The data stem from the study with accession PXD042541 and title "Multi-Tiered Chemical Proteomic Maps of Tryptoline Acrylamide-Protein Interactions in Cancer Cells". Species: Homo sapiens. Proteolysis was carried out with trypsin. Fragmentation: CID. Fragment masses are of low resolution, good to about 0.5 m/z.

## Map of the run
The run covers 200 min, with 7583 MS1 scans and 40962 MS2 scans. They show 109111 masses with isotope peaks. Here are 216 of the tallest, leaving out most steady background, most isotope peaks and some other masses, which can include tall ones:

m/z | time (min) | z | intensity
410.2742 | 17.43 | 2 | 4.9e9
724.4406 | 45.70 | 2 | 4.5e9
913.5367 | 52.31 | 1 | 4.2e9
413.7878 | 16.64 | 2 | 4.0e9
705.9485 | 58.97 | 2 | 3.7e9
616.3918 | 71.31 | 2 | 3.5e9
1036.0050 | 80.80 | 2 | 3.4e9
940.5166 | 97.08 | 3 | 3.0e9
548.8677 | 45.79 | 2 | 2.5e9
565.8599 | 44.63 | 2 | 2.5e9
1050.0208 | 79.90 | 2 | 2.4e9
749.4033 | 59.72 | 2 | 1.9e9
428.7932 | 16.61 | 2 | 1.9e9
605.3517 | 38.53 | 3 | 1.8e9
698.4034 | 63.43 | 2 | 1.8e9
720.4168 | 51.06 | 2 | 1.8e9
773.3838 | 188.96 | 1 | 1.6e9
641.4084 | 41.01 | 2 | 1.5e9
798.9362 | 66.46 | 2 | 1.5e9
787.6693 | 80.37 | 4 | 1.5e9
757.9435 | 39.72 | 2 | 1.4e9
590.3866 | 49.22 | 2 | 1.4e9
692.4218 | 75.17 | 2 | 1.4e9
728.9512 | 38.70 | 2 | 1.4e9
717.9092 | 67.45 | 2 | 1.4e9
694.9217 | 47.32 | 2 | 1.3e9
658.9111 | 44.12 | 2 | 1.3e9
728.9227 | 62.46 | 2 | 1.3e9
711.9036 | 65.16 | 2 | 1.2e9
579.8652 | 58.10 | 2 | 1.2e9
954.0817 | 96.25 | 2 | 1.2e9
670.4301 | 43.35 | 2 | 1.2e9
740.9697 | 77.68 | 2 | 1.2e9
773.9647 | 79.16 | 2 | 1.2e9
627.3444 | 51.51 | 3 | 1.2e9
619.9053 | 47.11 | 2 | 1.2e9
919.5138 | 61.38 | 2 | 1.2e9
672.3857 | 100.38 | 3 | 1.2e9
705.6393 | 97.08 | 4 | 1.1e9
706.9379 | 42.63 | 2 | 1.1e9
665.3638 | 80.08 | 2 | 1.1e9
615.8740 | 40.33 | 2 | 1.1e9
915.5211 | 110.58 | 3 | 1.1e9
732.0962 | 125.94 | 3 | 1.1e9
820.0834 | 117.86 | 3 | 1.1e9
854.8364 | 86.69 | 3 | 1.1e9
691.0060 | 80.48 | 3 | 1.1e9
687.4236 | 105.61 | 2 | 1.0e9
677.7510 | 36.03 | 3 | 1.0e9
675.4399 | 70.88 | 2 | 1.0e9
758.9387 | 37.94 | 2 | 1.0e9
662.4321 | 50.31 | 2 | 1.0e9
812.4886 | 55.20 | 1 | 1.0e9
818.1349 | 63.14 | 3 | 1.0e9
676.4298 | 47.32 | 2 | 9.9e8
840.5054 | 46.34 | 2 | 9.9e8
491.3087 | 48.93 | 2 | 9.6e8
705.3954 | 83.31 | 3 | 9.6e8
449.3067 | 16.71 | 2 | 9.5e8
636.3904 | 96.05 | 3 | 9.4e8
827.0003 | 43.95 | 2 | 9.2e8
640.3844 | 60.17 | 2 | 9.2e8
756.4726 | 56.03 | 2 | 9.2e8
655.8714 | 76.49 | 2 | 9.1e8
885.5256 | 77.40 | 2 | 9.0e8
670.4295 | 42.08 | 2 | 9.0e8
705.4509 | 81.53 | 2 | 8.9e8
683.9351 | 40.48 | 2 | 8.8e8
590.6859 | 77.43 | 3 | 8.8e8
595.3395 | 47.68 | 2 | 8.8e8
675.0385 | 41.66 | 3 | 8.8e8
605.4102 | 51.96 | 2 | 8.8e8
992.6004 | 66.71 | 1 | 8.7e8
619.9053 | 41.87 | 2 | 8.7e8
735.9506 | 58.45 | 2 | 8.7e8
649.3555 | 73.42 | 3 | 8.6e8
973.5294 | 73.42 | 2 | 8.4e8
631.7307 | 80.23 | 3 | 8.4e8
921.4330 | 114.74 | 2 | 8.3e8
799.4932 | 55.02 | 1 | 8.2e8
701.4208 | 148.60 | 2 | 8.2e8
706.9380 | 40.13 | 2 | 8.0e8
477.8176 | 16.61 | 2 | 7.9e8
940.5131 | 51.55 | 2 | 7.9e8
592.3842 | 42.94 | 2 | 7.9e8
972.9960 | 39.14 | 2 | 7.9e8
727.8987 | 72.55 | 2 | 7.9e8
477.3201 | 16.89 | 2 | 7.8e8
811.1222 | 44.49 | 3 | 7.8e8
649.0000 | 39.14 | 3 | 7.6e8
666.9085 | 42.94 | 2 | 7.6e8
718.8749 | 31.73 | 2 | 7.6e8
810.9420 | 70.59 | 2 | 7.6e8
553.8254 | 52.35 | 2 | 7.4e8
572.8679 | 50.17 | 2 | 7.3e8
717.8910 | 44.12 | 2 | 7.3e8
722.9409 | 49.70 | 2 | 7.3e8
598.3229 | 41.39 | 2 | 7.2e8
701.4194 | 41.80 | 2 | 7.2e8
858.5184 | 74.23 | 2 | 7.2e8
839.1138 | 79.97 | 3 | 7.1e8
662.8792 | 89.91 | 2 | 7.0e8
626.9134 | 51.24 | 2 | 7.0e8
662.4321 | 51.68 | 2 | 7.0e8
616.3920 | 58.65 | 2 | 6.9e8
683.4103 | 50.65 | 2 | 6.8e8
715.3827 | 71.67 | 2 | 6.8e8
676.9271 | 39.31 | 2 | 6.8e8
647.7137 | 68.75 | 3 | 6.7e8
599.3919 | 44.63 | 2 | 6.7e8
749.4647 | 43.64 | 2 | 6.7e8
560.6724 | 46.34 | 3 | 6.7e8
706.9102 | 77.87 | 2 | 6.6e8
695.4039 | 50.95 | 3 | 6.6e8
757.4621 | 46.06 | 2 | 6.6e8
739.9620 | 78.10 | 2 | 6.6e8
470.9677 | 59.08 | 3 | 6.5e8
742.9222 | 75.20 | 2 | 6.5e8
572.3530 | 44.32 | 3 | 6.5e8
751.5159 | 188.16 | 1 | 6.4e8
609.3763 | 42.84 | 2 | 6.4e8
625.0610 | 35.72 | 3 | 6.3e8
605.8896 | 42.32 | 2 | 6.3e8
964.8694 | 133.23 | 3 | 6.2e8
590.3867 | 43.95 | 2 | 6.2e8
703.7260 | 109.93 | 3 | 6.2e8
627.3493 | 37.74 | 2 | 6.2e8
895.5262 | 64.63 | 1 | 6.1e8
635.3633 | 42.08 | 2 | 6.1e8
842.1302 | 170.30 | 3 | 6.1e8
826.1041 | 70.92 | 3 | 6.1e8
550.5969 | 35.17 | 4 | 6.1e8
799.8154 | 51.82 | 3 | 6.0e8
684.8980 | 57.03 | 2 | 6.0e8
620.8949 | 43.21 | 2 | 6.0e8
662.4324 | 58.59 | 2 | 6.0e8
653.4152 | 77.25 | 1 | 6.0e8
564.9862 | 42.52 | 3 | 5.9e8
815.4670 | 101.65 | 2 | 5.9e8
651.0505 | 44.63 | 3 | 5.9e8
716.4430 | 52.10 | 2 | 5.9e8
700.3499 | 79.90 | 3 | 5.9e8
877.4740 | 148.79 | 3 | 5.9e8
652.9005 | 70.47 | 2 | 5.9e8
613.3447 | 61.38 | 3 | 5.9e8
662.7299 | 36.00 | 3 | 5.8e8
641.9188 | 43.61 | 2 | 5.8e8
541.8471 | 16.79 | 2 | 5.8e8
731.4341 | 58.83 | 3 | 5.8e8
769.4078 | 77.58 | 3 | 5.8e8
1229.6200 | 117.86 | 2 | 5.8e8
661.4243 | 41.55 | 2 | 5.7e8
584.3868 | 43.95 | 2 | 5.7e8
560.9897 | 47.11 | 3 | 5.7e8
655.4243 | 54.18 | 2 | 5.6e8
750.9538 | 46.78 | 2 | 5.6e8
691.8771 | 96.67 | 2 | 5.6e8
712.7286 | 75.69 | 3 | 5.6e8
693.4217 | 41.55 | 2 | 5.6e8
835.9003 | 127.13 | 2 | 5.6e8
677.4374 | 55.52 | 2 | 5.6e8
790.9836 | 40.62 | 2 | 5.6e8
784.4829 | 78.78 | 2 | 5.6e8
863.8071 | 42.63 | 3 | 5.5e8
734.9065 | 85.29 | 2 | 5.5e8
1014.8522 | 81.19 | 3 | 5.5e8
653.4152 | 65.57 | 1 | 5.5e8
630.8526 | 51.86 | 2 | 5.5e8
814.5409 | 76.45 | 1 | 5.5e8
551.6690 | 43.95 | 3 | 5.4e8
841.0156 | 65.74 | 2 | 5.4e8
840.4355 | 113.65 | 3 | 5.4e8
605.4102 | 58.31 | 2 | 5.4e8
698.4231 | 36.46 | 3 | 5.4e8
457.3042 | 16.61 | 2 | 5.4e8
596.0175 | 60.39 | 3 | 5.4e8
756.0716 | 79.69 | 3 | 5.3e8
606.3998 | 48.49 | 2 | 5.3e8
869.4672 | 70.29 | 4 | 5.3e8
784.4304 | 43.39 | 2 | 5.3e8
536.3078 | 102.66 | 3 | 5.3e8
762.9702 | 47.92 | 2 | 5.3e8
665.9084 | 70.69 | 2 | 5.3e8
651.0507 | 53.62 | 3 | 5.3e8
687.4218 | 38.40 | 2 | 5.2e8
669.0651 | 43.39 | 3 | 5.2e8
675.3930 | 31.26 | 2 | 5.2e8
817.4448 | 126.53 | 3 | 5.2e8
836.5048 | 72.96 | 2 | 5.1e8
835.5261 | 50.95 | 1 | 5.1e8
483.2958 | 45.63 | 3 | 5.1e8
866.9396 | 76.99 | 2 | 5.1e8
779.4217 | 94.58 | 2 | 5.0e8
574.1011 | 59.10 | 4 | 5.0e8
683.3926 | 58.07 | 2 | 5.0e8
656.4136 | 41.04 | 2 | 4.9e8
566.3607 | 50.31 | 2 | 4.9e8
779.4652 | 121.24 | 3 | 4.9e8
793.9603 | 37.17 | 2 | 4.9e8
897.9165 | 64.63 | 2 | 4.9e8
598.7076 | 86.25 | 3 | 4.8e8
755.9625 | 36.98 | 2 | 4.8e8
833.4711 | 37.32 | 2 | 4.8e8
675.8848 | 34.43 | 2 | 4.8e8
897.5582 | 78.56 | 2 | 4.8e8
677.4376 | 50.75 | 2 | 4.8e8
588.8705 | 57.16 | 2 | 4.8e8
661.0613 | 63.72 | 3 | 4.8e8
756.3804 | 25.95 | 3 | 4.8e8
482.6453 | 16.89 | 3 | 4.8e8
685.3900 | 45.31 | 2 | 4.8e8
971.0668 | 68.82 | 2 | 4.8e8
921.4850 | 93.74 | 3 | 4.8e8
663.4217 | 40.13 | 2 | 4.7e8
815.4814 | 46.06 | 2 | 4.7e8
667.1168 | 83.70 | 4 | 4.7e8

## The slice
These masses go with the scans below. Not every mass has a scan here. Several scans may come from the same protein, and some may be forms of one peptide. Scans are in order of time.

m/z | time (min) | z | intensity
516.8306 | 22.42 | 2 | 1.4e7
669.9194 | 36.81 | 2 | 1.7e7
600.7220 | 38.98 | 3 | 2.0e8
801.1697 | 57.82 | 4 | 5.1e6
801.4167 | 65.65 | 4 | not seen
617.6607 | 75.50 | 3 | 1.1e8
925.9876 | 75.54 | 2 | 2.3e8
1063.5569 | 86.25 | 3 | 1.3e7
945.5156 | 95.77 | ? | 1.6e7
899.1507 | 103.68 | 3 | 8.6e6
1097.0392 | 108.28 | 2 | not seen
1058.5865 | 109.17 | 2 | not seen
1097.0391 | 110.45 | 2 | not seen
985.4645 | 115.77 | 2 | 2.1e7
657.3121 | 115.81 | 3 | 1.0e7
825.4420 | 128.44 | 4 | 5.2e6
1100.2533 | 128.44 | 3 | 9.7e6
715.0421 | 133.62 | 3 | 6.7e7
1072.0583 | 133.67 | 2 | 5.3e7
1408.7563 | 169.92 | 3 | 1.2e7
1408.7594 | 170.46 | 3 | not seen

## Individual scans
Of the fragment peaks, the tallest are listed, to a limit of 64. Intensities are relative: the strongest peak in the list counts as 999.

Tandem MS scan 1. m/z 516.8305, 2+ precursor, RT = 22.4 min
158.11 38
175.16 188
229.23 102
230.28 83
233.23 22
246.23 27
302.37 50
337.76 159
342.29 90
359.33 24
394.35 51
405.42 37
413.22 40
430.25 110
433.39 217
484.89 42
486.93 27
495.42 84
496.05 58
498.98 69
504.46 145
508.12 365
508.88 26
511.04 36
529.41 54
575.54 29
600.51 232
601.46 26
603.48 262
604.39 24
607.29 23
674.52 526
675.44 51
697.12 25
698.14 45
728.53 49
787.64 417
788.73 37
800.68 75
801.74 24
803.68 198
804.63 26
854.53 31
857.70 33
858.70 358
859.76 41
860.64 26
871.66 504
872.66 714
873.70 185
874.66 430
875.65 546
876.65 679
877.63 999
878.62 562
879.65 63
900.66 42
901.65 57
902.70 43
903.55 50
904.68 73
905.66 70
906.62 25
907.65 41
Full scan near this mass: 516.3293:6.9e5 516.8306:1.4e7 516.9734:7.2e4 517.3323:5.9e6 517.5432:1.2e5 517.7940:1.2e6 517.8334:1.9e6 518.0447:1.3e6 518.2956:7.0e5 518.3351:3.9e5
Peak labels: 175.16 y1 +R, 246.23 y2 +A, 359.33 y3 +L, 430.25 y4 +A, 529.41 y5 +V, 600.51 y6 +A, 433.39 b1 +(+304.21)-Q, 504.46 b2 +A, 603.48 b3 +V, 674.52 b4 +A, 787.64 b5 +L, 858.70 b6 +A, 158.11 y1-NH3, 229.23 y2-NH3, 342.29 y3-NH3, 405.42 a1, 575.54 a3, 508.12 precursor-H2O^2+, 601.46 y6 isotope, 604.39 b3 isotope, 675.44 b4 isotope, 788.73 b5 isotope, 859.76 b6 isotope
Plausible peptides:
#1 (+304.21)-QAVALAR (99%)
Protein: Antigen peptide transporter 1 (TAP1, Q03518) (or a close relative)

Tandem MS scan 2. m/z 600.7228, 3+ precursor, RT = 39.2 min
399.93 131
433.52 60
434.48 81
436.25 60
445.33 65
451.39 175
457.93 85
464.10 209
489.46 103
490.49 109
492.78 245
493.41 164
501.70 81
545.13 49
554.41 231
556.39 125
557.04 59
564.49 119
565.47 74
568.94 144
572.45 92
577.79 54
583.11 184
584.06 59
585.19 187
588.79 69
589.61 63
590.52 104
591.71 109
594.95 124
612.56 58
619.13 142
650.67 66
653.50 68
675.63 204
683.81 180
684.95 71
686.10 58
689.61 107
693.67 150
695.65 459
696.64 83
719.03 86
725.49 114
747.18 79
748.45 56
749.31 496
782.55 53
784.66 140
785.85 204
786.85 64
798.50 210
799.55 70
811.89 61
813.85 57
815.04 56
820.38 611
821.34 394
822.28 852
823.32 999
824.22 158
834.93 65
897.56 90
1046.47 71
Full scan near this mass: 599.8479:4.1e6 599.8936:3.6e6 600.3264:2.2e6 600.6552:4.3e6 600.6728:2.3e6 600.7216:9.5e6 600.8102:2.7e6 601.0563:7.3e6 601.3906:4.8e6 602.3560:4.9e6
Peak labels: 451.39 y1 +K(+304.21), 564.49 y2 +I, 693.67 y3 +E, 490.49 b3^2+ +(+304.21)-EK(+304.21)L, 554.41 b4^2+ +Q, 619.13 b5^2+ +E, 594.95 precursor-H2O^3+
Plausible peptides:
#1 (+304.21)-EK(+304.21)LQEIK(+304.21) (70%)
#2 (+304.21)-EK(+304.21)IQELK(+304.21) (25%)
#3 (+304.21)-QK(+304.21)IEELK(+304.21) (5%)
Protein: Antigen peptide transporter 1 (TAP1, Q03518) (or a close relative)

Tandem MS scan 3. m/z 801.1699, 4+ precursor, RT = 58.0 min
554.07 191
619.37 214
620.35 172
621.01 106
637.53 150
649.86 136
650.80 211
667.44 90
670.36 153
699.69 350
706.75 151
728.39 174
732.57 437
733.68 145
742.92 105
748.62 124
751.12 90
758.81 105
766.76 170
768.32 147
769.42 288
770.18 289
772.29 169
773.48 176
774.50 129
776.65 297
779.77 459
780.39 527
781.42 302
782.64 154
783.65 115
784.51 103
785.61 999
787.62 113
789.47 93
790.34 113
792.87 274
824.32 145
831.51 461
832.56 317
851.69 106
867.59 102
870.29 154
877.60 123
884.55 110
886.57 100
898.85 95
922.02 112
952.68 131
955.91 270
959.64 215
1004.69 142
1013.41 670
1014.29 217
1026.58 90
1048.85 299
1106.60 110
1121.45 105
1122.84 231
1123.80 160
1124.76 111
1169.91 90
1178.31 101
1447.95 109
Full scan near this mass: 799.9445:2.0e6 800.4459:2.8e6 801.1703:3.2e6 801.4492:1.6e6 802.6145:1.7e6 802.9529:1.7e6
Peak labels: 870.29 y13^2+, 955.91 y15^2+ +GN, 1013.41 y16^2+ +D, 1048.85 y17^2+ +A, 699.69 y17^3+, 619.37 b3 +(+304.21)-ENA, 732.57 b4 +L, 831.51 b5 +V, 959.64 b6 +Q, 1106.60 b7 +M(+15.99), 952.68 b15^2+, 787.62 b12-H2O^2+, 733.68 b4 isotope, 832.56 b5 isotope
Plausible peptides:
#1 (+304.21)-ENALVQM(+15.99)ADGNQAQLAMSHLNGHK(+304.21) (90%)
Protein: Polypyrimidine tract-binding protein 1 (PTBP1, P26599)

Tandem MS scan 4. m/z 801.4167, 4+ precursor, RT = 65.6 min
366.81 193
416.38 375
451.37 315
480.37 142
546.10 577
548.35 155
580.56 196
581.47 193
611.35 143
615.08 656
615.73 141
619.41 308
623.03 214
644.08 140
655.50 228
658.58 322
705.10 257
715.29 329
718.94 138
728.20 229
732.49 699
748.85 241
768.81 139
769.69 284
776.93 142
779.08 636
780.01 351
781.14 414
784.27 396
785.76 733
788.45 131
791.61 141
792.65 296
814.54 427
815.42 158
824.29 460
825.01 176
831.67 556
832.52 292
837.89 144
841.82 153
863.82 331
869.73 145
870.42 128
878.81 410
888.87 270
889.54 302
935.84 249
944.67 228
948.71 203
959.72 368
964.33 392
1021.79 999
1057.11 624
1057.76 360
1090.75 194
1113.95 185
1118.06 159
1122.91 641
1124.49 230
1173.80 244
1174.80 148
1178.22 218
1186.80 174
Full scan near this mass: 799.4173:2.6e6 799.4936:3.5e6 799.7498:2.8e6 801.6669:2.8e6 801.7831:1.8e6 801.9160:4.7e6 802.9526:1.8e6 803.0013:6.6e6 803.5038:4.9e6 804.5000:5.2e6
Compared with scan 3, the neutral mass is about 0.99 Da heavier. Shared peaks include scan 3's b3, b4, b5 and b6.
Peak labels: 451.37 y1 +K(+304.21), 623.03 y8^2+, 658.58 y9^2+ +A, 779.08 y11^2+ +QL, 814.54 y12^2+ +A, 878.81 y13^2+ +Q, 964.33 y15^2+ +GN, 1021.79 y16^2+ +D, 1057.11 y17^2+ +A, 1122.91 y18^2+ +M, 1186.80 y19^2+ +Q, 791.61 y19^3+, 548.35 b2 +(+304.21)-EN, 619.41 b3 +A, 732.49 b4 +L, 831.67 b5 +V, 959.72 b6 +Q, 1090.75 b7 +M, 788.45 b12^2+, 824.29 b13^2+ +A, 944.67 b15^2+ +QL, 935.84 y14^2+ or b15-H2O^2+, 832.52 b5 isotope
Plausible peptides:
#1 (+304.21)-ENALVQMADGNQAQLAM(+15.99)SHLN(+0.98)GHK(+304.21) (55%)
#2 (+304.21)-ENALVQMADGNQAQLAMSHLN(+0.98)GH(+15.99)K(+304.21) (30%)
Same sequence; the site is what is uncertain.
Protein: Polypyrimidine tract-binding protein 1 (PTBP1, P26599)

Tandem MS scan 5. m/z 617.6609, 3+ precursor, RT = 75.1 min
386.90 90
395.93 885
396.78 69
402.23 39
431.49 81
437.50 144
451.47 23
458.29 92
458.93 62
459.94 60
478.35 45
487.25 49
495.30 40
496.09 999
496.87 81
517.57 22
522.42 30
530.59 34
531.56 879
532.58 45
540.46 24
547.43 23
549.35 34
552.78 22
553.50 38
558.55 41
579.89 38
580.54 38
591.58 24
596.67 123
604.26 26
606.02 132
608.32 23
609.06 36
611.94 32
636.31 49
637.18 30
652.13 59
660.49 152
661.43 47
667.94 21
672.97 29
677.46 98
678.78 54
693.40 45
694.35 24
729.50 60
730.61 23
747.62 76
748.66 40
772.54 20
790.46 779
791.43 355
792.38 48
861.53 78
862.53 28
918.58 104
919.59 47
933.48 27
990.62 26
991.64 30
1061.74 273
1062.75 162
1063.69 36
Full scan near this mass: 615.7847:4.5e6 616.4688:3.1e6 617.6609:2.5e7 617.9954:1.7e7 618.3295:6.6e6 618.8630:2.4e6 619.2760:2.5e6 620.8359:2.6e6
Peak labels: 478.35 y4, 549.35 y5 +A, 636.31 y6 +S, 693.40 y7 +G, 790.46 y8 +P, 395.93 y8^2+, 861.53 y9 +A, 431.49 y9^2+, 918.58 y10 +G, 596.67 y12^2+ +SW, 547.43 b2 +(+304.21)-EL, 660.49 b3 +I, 747.62 b4 +S, 990.62 b6 +WG, 496.09 b6^2+, 1061.74 b7 +A, 531.56 b7^2+, 386.90 y8-H2O^2+, 661.43 b3 isotope, 694.35 y7 isotope, 748.66 b4 isotope, 791.43 y8 isotope, 862.53 y9 isotope, 919.59 y10 isotope, 1062.75 b7 isotope
Plausible peptides:
#1 (+304.21)-ELISWGAPGSADSTR (99%)
Protein: Antigen peptide transporter 1 (TAP1, Q03518)

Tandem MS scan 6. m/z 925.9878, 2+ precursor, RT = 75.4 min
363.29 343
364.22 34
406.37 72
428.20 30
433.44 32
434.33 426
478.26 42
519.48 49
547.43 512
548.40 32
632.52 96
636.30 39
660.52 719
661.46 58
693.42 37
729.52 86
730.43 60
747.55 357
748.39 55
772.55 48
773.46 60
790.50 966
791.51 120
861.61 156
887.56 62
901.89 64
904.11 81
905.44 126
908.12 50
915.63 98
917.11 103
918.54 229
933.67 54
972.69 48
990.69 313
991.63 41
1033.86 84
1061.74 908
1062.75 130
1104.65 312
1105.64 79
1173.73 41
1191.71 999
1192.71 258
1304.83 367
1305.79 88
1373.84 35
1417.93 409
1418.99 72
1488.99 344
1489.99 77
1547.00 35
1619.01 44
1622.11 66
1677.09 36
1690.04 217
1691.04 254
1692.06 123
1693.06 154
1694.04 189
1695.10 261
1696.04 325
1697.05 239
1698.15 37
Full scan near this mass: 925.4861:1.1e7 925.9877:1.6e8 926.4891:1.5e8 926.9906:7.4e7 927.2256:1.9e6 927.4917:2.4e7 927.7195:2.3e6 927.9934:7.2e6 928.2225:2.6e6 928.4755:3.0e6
Same neutral mass as scan 5, at another charge and at about the same time. The peaks in common include scan 5's b6, b7, y4, y6, y7, y8, y9 and y10.
Peak labels: 363.29 y3 +STR, 478.26 y4 +D, 636.30 y6 +SA, 693.42 y7 +G, 790.50 y8 +P, 861.61 y9 +A, 918.54 y10 +G, 1104.65 y11 +W, 1191.71 y12 +S, 1304.83 y13 +I, 1417.93 y14 +L, 434.33 b1 +(+304.21)-E, 547.43 b2 +L, 660.52 b3 +I, 747.55 b4 +S, 933.67 b5 +W, 990.69 b6 +G, 1061.74 b7 +A, 1373.84 b11, 1488.99 b12 +D, 1677.09 b14 +ST, 772.55 y8-H2O, 773.46 y8-NH3, 1173.73 y12-H2O, 729.52 b4-H2O, 915.63 b5-H2O, 972.69 b6-H2O, 406.37 a1, 519.48 a2, 632.52 a3, 917.11 precursor-H2O^2+, 364.22 y3 isotope, 548.40 b2 isotope, 661.46 b3 isotope, 748.39 b4 isotope, 791.51 y8 isotope, 991.63 b6 isotope, 1062.75 b7 isotope, 1105.64 y11 isotope, 1192.71 y12 isotope, 1305.79 y13 isotope, 1418.99 y14 isotope, 1489.99 b12 isotope
Plausible peptides:
#1 (+304.21)-ELISWGAPGSADSTR (99%)
Protein: Antigen peptide transporter 1 (TAP1, Q03518)

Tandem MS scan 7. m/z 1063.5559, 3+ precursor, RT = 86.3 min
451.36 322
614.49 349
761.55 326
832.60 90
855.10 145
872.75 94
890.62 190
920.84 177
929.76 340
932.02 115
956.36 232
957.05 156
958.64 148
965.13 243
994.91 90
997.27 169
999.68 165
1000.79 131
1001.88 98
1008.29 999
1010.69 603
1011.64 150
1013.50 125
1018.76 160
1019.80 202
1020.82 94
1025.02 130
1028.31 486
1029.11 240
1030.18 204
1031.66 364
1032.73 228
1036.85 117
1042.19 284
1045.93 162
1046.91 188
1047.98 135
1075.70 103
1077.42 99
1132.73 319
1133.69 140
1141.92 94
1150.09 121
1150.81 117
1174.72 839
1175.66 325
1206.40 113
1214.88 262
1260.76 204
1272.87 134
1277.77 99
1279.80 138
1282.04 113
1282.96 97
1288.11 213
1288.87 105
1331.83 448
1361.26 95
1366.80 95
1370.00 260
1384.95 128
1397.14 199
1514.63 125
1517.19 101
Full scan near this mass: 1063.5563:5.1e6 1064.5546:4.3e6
Peak labels: 451.36 y1 +K(+304.21), 614.49 y2 +Y, 761.55 y3 +F, 890.62 y4 +E, 1018.76 y5 +Q, 1132.73 y6 +N, 1260.76 y7 +Q, 1331.83 y8 +A, 1008.29 y15^2+, 1075.70 b6, 1174.72 b7 +V, 1384.95 b9 +PI, 929.76 b14^2+, 965.13 b15^2+ +A, 1150.09 b18^2+ +QNQ, 1214.88 b19^2+ +E, 1288.11 b20^2+ +F, 1370.00 b21^2+ +Y, 1366.80 b9-H2O, 1133.69 y6 isotope, 1175.66 b7 isotope
Plausible peptides:
#1 YSDK(+304.21)YNVPISSADIAQNQEFYK(+304.21) (99%)
Protein: Forkhead box protein P1 (FOXP1, Q9H334)

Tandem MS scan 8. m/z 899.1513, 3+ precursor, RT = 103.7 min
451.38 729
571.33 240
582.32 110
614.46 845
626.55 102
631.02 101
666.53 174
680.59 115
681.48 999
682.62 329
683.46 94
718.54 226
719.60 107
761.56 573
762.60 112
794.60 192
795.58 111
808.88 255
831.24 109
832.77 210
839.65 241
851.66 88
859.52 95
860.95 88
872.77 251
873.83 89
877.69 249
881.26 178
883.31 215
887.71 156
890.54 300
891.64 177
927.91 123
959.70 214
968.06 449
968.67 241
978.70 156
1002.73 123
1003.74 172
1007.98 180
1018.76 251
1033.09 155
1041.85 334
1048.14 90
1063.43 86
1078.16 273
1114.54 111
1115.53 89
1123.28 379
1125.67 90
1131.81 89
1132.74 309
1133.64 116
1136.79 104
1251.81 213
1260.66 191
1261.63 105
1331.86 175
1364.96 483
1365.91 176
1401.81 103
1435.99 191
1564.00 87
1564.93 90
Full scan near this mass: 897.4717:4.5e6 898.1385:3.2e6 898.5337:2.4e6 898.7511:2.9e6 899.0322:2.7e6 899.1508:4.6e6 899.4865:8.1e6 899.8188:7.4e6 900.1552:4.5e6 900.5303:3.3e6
Relative to scan 7, this peptide measures about 493.21 Da lighter. Recurring here: scan 7's y2, y3, y4, y5, y6, y7, y8 and y15^2+. Moved by the same mass, divided by the ion's charge: scan 7's b6 to 582.32 (b2 here), b7 to 681.48 (b3 here), b15^2+ to 718.54 (b11^2+ here), b19^2+ to 968.06 (b15^2+ here), b20^2+ to 1041.85 (b16^2+ here).
Peak labels: 451.38 y1 +K(+304.21), 614.46 y2 +Y, 761.56 y3 +F, 890.54 y4 +E, 1018.76 y5 +Q, 1132.74 y6 +N, 1260.66 y7 +Q, 631.02 y7^2+, 1331.86 y8 +A, 666.53 y8^2+, 859.52 y12^2+, 959.70 y14^2+ +IS, 1007.98 y15^2+ +P, 582.32 b2 +(+304.21)-YN, 681.48 b3 +V, 978.70 b6 +PIS, 1136.79 b8 +SA, 1251.81 b9 +D, 626.55 b9^2+, 1364.96 b10 +I, 1435.99 b11 +A, 718.54 b11^2+, 1564.00 b12 +Q, 839.65 b13^2+ +N, 968.06 b15^2+ +QE, 1041.85 b16^2+ +F, 1123.28 b17^2+ +Y, 682.62 b3 isotope, 762.60 y3 isotope, 1133.64 y6 isotope, 1261.63 y7 isotope, 1365.91 b10 isotope, 1564.93 b12 isotope
Plausible peptides:
#1 (+304.21)-YNVPISSADIAQNQEFYK(+304.21) (99%)
Protein: Forkhead box protein P1 (FOXP1, Q9H334)

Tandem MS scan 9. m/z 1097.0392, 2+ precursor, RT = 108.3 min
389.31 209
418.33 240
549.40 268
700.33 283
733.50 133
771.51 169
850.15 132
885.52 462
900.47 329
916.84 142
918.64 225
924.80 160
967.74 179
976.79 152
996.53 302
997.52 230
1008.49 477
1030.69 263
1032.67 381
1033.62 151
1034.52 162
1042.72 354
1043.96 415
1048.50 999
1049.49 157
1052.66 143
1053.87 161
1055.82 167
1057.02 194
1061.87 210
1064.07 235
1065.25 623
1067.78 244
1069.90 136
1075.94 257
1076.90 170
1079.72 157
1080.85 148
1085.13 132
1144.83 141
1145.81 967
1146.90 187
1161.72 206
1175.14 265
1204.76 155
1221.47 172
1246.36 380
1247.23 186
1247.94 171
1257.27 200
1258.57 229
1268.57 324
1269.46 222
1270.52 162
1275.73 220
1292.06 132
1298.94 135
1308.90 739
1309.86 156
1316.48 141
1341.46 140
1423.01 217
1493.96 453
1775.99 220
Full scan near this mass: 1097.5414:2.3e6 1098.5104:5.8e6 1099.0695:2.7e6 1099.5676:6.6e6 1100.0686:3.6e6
Peak labels: 389.31 y3 +TLR, 549.40 y4 +C(+57.02), 700.33 y5 +C(+47.98), 771.51 y6 +A, 885.52 y7 +N, 1048.50 y8 +Y, 1161.72 y9 +I, 1275.73 y10 +N, 1775.99 y15, 418.33 b1 +(+304.21)-L, 733.50 b4 +SLD, 918.64 b6 +GQ, 1032.67 b7 +N, 1145.81 b8 +I, 1308.90 b9 +Y, 1423.01 b10 +N, 1493.96 b11 +A, 1258.57 y10-NH3, 900.47 b6-H2O, 1033.62 b7 isotope, 1049.49 y8 isotope, 1146.90 b8 isotope, 1309.86 b9 isotope
Plausible peptides:
#1 (+304.21)-LSLDGQNIYNAC(+47.98)C(+57.02)TLR (90%)
Protein: Polypyrimidine tract-binding protein 1 (PTBP1, P26599)

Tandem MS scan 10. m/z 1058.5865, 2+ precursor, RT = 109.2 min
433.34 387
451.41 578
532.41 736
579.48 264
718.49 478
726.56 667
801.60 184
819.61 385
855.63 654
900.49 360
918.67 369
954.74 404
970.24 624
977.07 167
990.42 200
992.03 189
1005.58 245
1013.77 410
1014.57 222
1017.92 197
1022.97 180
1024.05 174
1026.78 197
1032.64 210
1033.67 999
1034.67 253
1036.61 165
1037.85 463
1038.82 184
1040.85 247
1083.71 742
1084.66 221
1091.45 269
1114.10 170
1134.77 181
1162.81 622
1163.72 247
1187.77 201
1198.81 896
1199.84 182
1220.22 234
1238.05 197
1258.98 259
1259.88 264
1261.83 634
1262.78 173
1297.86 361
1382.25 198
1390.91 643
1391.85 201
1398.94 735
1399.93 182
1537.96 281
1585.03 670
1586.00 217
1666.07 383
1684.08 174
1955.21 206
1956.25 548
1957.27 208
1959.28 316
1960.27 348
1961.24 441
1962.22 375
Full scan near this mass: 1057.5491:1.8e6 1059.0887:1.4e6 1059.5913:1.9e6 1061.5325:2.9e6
Peak labels: 451.41 y1 +K(+304.21), 579.48 y2 +Q, 726.56 y3 +F, 855.63 y4 +E, 954.74 y5 +V, 1083.71 y6 +E, 1198.81 y7 +D, 1297.86 y8 +V, 1398.94 y9 +T, 1585.03 y10 +W, 1684.08 y11 +V, 433.34 b2 +(+304.21)-GA, 532.41 b3 +V, 718.49 b4 +W, 819.61 b5 +T, 918.67 b6 +V, 1033.67 b7 +D, 1162.81 b8 +E, 1261.83 b9 +V, 1390.91 b10 +E, 1537.96 b11 +F, 1666.07 b12 +Q, 801.60 b5-H2O, 1134.77 a8, 1034.67 b7 isotope, 1084.66 y6 isotope, 1163.72 b8 isotope, 1199.84 y7 isotope, 1262.78 b9 isotope, 1391.85 b10 isotope, 1399.93 y9 isotope, 1586.00 y10 isotope
Plausible peptides:
#1 (+304.21)-GAVWTVDEVEFQK(+304.21) (99%)
Protein: Forkhead box protein P1 (FOXP1, Q9H334)

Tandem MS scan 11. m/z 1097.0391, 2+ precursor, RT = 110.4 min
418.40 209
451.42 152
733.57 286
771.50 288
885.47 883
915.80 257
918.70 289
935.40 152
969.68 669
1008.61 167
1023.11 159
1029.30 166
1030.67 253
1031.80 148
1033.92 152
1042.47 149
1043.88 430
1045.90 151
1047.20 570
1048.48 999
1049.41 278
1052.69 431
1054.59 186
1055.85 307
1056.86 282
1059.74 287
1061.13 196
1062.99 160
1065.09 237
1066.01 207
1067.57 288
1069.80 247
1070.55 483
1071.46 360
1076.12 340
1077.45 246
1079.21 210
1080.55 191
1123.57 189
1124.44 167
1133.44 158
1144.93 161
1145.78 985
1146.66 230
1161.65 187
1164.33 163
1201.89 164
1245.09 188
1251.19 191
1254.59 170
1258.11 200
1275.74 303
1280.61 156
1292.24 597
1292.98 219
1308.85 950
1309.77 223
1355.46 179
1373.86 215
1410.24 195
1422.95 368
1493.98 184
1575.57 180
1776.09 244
Same precursor as scan 9, but 2 min later. A modification may sit on another residue here, which would move the fragments between the two sites. Recurring here: that scan's b10, b11, y6, y7, y8, y9, y10 and y15.
Peak labels: 771.50 y6, 885.47 y7 +N, 1048.48 y8 +Y, 1161.65 y9 +I, 1275.74 y10 +N, 1575.57 y13 +DGQ, 1776.09 y15 +SL, 418.40 b1 +(+304.21)-L, 733.57 b4 +SLD, 918.70 b6 +GQ, 1145.78 b8 +NI, 1308.85 b9 +Y, 1422.95 b10 +N, 1493.98 b11 +A, 1049.41 y8 isotope, 1146.66 b8 isotope, 1309.77 b9 isotope
Plausible peptides:
#1 (+304.21)-LSLDGQNIYNAC(+57.02)C(+47.98)TLR (85%)
Protein: Polypyrimidine tract-binding protein 1 (PTBP1, P26599)

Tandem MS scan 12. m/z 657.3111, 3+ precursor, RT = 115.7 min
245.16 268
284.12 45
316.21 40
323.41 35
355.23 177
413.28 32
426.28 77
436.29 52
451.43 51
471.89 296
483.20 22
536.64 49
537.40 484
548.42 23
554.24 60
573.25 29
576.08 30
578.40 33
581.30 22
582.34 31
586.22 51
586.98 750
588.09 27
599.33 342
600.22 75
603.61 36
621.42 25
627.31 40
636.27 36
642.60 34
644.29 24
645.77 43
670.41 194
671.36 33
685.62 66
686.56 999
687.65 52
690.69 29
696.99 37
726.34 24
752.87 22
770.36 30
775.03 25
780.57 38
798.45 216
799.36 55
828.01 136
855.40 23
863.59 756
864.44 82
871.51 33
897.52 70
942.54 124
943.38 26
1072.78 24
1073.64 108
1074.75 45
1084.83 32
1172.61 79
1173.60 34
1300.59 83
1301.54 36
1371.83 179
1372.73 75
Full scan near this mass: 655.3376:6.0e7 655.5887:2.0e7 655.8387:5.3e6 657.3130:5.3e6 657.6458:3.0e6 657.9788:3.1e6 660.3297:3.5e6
Peak labels: 245.16 y2 +PE, 316.21 y3 +A, 599.33 y6 +PAD, 670.41 y7 +A, 798.45 y8 +Q, 897.52 y9 +V, 871.51 b4, 942.54 b5 +A, 471.89 b5^2+, 1073.64 b6 +M, 537.40 b6^2+, 1172.61 b7 +V, 586.98 b7^2+, 1300.59 b8 +Q, 1371.83 b9 +A, 686.56 b9^2+, 828.01 b12^2+ +PAD, 863.59 b13^2+ +A, 413.28 y4-H2O, 581.30 y6-H2O, 600.22 y6 isotope, 671.36 y7 isotope, 799.36 y8 isotope, 943.38 b5 isotope, 1074.75 b6 isotope, 1173.60 b7 isotope, 1301.54 b8 isotope, 1372.73 b9 isotope
Plausible peptides:
#1 (+304.21)-GC(+57.02)YWAMVQAPADAPE (99%)
Protein: Antigen peptide transporter 1 (TAP1, Q03518)

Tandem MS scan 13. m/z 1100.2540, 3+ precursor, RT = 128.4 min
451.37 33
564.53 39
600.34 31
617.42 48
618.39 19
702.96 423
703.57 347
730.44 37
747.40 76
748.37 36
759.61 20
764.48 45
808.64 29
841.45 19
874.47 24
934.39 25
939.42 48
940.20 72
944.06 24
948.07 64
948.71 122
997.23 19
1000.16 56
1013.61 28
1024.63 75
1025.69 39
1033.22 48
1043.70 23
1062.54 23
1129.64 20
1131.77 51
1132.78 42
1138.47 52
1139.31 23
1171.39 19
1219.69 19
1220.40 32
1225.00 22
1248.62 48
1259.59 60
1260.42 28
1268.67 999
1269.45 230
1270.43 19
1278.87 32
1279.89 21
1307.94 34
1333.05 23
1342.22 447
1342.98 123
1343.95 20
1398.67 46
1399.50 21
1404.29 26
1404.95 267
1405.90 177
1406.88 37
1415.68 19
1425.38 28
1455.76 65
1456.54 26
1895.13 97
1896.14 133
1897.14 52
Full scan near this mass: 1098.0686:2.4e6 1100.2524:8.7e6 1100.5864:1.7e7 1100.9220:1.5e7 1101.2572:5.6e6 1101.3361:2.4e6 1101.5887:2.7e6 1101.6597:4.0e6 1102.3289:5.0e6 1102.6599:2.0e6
Peak labels: 451.37 y1 +K(+304.21), 564.53 y2 +L, 808.64 y4 +ED, 1024.63 y6 +SE, 1307.94 y9 +PSV, 1404.95 y10 +P, 702.96 y10^2+, 759.61 y11^2+ +I, 1268.67 y21^2+, 1342.22 y22^2+ +F, 1398.67 y23^2+ +I, 617.42 b5, 764.48 b6 +F, 1895.13 b17, 948.07 b17^2+, 1138.47 b21^2+, 600.34 b5-NH3, 747.40 b6-NH3, 618.39 b5 isotope, 748.37 b6-NH3 isotope, 1025.69 y6 isotope, 1405.90 y10 isotope, 1896.14 b17 isotope
Plausible peptides:
#1 NFQNIFPPSATLHLSNIPPSVSEEDLK(+304.21) (99%)
Protein: Polypyrimidine tract-binding protein 1 (PTBP1, P26599)

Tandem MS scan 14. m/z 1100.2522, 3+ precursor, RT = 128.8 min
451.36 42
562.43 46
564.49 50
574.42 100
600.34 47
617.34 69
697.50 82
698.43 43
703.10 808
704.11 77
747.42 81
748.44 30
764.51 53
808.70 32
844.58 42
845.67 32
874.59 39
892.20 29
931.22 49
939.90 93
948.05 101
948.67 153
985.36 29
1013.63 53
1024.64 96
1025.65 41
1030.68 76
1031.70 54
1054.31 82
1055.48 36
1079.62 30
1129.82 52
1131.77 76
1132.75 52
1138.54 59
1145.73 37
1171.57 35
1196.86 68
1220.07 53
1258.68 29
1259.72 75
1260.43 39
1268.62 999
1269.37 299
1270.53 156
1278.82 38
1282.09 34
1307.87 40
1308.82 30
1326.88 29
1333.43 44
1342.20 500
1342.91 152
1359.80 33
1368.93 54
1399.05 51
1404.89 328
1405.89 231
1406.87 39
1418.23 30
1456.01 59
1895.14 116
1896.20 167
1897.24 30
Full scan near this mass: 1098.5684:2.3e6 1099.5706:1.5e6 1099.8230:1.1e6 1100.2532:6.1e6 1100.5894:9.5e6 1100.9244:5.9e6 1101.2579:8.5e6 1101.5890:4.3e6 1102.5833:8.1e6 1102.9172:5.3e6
The same precursor as scan 13 and at about the same time. The peaks in common include scan 13's y2, y4, y6, y9, y10, y10^2+, y21^2+ and y22^2+.
Peak labels: 451.36 y1 +K(+304.21), 564.49 y2 +L, 808.70 y4 +ED, 1024.64 y6 +SE, 562.43 y7^2+ +V, 1307.87 y9 +PS, 1404.89 y10 +P, 703.10 y10^2+, 985.36 y15^2+, 1171.57 y19^2+, 1220.07 y20^2+ +P, 1268.62 y21^2+ +P, 1342.20 y22^2+ +F, 617.34 b5, 764.51 b6 +F, 1895.14 b17, 948.05 b17^2+, 600.34 b5-NH3, 747.42 b6-NH3, 844.58 b7-NH3, 939.90 b17-NH3^2+, 748.44 b6-NH3 isotope, 1025.65 y6 isotope, 1308.82 y9 isotope, 1405.89 y10 isotope, 1896.20 b17 isotope
Plausible peptides:
#1 NFQNIFPPSATLHLSNIPPSVSEEDLK(+304.21) (90%)
Protein: Polypyrimidine tract-binding protein 1 (PTBP1, P26599)

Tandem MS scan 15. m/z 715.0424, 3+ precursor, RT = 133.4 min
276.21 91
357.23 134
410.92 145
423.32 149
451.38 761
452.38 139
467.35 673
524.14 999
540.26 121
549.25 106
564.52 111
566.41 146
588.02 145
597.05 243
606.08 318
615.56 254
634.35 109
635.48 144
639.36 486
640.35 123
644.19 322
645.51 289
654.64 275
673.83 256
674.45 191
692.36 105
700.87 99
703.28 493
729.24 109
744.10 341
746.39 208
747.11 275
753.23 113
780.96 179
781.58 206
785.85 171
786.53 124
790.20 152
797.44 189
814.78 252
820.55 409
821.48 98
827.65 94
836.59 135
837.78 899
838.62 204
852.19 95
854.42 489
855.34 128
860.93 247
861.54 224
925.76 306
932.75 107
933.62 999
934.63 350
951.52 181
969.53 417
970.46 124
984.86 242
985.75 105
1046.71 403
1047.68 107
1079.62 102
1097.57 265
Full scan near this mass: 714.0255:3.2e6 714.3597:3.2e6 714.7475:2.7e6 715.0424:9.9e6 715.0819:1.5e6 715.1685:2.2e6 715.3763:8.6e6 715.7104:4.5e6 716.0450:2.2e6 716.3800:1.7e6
Peak labels: 276.21 y2 +TR, 423.32 y3 +F, 639.36 y5 +DT, 797.44 y7 +SA, 854.42 y8 +G, 969.53 y9 +D, 1097.57 y10 +Q, 549.25 y10^2+, 606.08 y11^2+ +L, 634.35 b3 +(+304.21)-LTD, 820.55 b4 +W, 933.62 b5 +I, 1046.71 b6 +L, 645.51 b8^2+ +QD, 753.23 b11^2+ +GSA, 860.93 b13^2+ +DT, 744.10 b11-H2O^2+, 852.19 b13-H2O^2+, 925.76 b14-H2O^2+, 640.35 y5 isotope, 821.48 b4 isotope, 855.34 y8 isotope, 970.46 y9 isotope, 1047.68 b6 isotope
Plausible peptides:
#1 (+304.21)-LTDWILQDGSADTFTR (99%)
Protein: Antigen peptide transporter 1 (TAP1, Q03518)

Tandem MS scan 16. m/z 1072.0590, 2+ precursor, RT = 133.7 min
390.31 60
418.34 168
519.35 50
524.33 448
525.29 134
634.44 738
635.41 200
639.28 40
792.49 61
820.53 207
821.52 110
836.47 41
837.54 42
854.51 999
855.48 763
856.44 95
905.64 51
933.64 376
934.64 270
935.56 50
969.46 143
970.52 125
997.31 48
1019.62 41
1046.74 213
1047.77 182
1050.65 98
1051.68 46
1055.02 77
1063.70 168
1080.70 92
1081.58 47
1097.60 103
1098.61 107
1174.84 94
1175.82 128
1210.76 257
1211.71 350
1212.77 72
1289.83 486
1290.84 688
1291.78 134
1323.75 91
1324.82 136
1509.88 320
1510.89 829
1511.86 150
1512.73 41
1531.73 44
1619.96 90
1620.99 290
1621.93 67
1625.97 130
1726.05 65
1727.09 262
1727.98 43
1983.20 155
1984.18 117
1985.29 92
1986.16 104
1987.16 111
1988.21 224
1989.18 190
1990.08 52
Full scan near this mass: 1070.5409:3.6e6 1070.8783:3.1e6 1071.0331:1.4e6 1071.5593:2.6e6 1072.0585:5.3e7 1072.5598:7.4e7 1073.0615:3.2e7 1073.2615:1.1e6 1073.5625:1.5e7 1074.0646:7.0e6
The same neutral mass as scan 15, at another charge and at about the same time. Recurring here: that scan's b3, b4, b5, b6, y5, y8, y9 and y10.
Peak labels: 524.33 y4, 639.28 y5 +D, 854.51 y8 +GSA, 969.46 y9 +D, 1097.60 y10 +Q, 1210.76 y11 +L, 1323.75 y12 +I, 1509.88 y13 +W, 1726.05 y15 +TD, 418.34 b1 +(+304.21)-L, 519.35 b2 +T, 634.44 b3 +D, 820.53 b4 +W, 933.64 b5 +I, 1046.74 b6 +L, 1174.84 b7 +Q, 1289.83 b8 +D, 1619.96 b12, 836.47 y8-H2O, 837.54 y8-NH3, 390.31 a1, 792.49 a4, 905.64 a5, 525.29 y4 isotope, 635.41 b3 isotope, 821.52 b4 isotope, 934.64 b5 isotope
Plausible peptides:
#1 (+304.21)-LTDWILQDGSADTFTR (99%)
Protein: Antigen peptide transporter 1 (TAP1, Q03518)

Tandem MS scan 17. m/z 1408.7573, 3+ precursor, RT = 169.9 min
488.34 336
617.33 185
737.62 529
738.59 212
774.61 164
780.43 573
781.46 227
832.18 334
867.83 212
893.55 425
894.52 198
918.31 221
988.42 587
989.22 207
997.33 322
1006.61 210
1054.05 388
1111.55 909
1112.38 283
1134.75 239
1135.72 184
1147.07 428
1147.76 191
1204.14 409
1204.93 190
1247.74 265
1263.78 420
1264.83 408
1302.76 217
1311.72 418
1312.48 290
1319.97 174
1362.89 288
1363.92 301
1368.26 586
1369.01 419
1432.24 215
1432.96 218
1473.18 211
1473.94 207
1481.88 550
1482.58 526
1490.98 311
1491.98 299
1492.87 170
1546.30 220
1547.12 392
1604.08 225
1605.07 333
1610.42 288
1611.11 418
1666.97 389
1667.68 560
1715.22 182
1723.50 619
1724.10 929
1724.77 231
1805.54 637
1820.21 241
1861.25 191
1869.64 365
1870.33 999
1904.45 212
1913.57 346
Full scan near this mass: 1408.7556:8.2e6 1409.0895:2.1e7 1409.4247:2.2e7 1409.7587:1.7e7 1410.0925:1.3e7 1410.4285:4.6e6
Peak labels: 488.34 y4, 617.33 y5 +E, 780.43 y6 +Y, 893.55 y7 +L, 1006.61 y8 +L, 1134.75 y9 +Q, 1263.78 y10 +E, 1362.89 y11 +V, 1490.98 y12 +Q, 1604.08 y13 +L, 737.62 b1 +(+304.21)-K(+304.21), 1319.97 b6, 1432.96 b7 +L, 774.61 b8^2+ +D, 832.18 b9^2+ +D, 867.83 b10^2+ +A, 918.31 b11^2+ +T, 997.33 b13^2+ +SA, 1054.05 b14^2+ +L, 1111.55 b15^2+ +D, 1147.07 b16^2+ +A, 1204.14 b17^2+ +N, 1432.24 b21^2+, 1546.30 b23^2+ +VE, 738.59 b1 isotope, 781.46 y6 isotope, 894.52 y7 isotope, 1135.72 y9 isotope, 1264.83 y10 isotope, 1363.92 y11 isotope, 1491.98 y12 isotope
Plausible peptides:
#1 (+304.21)-K(+304.21)PC(+57.02)VLILDDATSALDANSQLQVEQLLYESPER (99%)
Protein: Antigen peptide transporter 1 (TAP1, Q03518)

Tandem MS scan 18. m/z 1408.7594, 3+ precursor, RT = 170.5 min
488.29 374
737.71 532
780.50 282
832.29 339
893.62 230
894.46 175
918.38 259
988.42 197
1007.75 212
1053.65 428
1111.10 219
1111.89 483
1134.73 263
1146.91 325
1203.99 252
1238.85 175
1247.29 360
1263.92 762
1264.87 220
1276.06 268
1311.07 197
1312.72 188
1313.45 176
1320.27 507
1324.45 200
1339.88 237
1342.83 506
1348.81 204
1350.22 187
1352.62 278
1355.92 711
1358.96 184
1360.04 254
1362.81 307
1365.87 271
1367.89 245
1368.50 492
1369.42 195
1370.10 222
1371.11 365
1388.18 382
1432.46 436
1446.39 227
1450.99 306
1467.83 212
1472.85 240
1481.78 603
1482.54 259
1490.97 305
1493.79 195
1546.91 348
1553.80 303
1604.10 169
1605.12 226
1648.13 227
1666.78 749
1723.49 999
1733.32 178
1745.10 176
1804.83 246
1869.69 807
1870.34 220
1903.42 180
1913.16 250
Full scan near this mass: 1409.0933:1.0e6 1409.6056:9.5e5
The same precursor as scan 17. The peaks in common include that scan's y4, y6, y7, y9, y10, y11, y12 and y13.
Peak labels: 488.29 y4, 780.50 y6 +YE, 893.62 y7 +L, 1134.73 y9 +QL, 1263.92 y10 +E, 1362.81 y11 +V, 1490.97 y12 +Q, 1604.10 y13 +L, 737.71 b1 +(+304.21)-K(+304.21), 832.29 b9^2+, 918.38 b11^2+ +AT, 1053.65 b14^2+ +SAL, 1146.91 b16^2+ +DA, 1203.99 b17^2+ +N, 1247.29 b18^2+ +S, 1367.89 b20^2+ +QL, 1481.78 b22^2+ +QV, 1666.78 b25^2+ +EQL, 1804.83 b27^2+ +LY, 1358.96 b20-H2O^2+, 1264.87 y10 isotope
Plausible peptides:
#1 (+304.21)-K(+304.21)PC(+57.02)VLILDDATSALDANSQLQVEQLLYESPER (99%)
Protein: Antigen peptide transporter 1 (TAP1, Q03518)

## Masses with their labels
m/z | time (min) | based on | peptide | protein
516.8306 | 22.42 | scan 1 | (+304.21)-QAVALAR | TAP1 (or a close relative)
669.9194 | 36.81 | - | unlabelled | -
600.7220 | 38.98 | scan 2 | (+304.21)-EK(+304.21)LQEIK(+304.21) (I or L uncertain) | TAP1 (or a close relative)
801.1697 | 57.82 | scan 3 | (+304.21)-ENALVQM(+15.99)ADGNQAQLAMSHLNGHK(+304.21) | PTBP1
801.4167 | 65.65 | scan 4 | (+304.21)-ENALVQMADGNQAQLAM(+15.99)SHLN(+0.98)GHK(+304.21) (site uncertain) | PTBP1
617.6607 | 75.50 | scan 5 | (+304.21)-ELISWGAPGSADSTR | TAP1
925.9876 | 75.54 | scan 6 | (+304.21)-ELISWGAPGSADSTR | TAP1
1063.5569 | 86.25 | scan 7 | YSDK(+304.21)YNVPISSADIAQNQEFYK(+304.21) | FOXP1
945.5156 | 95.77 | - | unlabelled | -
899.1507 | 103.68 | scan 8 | (+304.21)-YNVPISSADIAQNQEFYK(+304.21) | FOXP1
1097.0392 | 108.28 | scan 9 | (+304.21)-LSLDGQNIYNAC(+47.98)C(+57.02)TLR | PTBP1
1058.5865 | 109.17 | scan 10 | (+304.21)-GAVWTVDEVEFQK(+304.21) | FOXP1
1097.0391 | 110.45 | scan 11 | (+304.21)-LSLDGQNIYNAC(+57.02)C(+47.98)TLR | PTBP1
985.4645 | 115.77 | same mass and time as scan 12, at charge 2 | (+304.21)-GC(+57.02)YWAMVQAPADAPE | TAP1
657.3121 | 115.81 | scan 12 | (+304.21)-GC(+57.02)YWAMVQAPADAPE | TAP1
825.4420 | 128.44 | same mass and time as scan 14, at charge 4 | NFQNIFPPSATLHLSNIPPSVSEEDLK(+304.21) | PTBP1
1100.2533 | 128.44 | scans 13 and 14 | NFQNIFPPSATLHLSNIPPSVSEEDLK(+304.21) | PTBP1
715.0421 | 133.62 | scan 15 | (+304.21)-LTDWILQDGSADTFTR | TAP1
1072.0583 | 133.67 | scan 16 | (+304.21)-LTDWILQDGSADTFTR | TAP1
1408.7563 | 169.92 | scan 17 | (+304.21)-K(+304.21)PC(+57.02)VLILDDATSALDANSQLQVEQLLYESPER | TAP1
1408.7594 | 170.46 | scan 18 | (+304.21)-K(+304.21)PC(+57.02)VLILDDATSALDANSQLQVEQLLYESPER | TAP1

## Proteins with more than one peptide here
- Scans 1, 2, 5, 6, 12, 15, 16, 17 and 18: 6 peptides of Antigen peptide transporter 1 (TAP1, Q03518). These scans cover residues 115-129, 211-226, 392-398, 649-655, 660-691 and 734-748 of its 748 residues. 2 of the peptides could also come from a close relative.
- Scans 3, 4, 9, 11, 13 and 14: 3 peptides of Polypyrimidine tract-binding protein 1 (PTBP1, P26599). These scans cover residues 239-254, 401-424 and 471-497 of its 557 residues.
- Scans 7, 8 and 10: 3 peptides of Forkhead box protein P1 (FOXP1, Q9H334). These scans cover residues 439-460 and 531-543 of its 677 residues.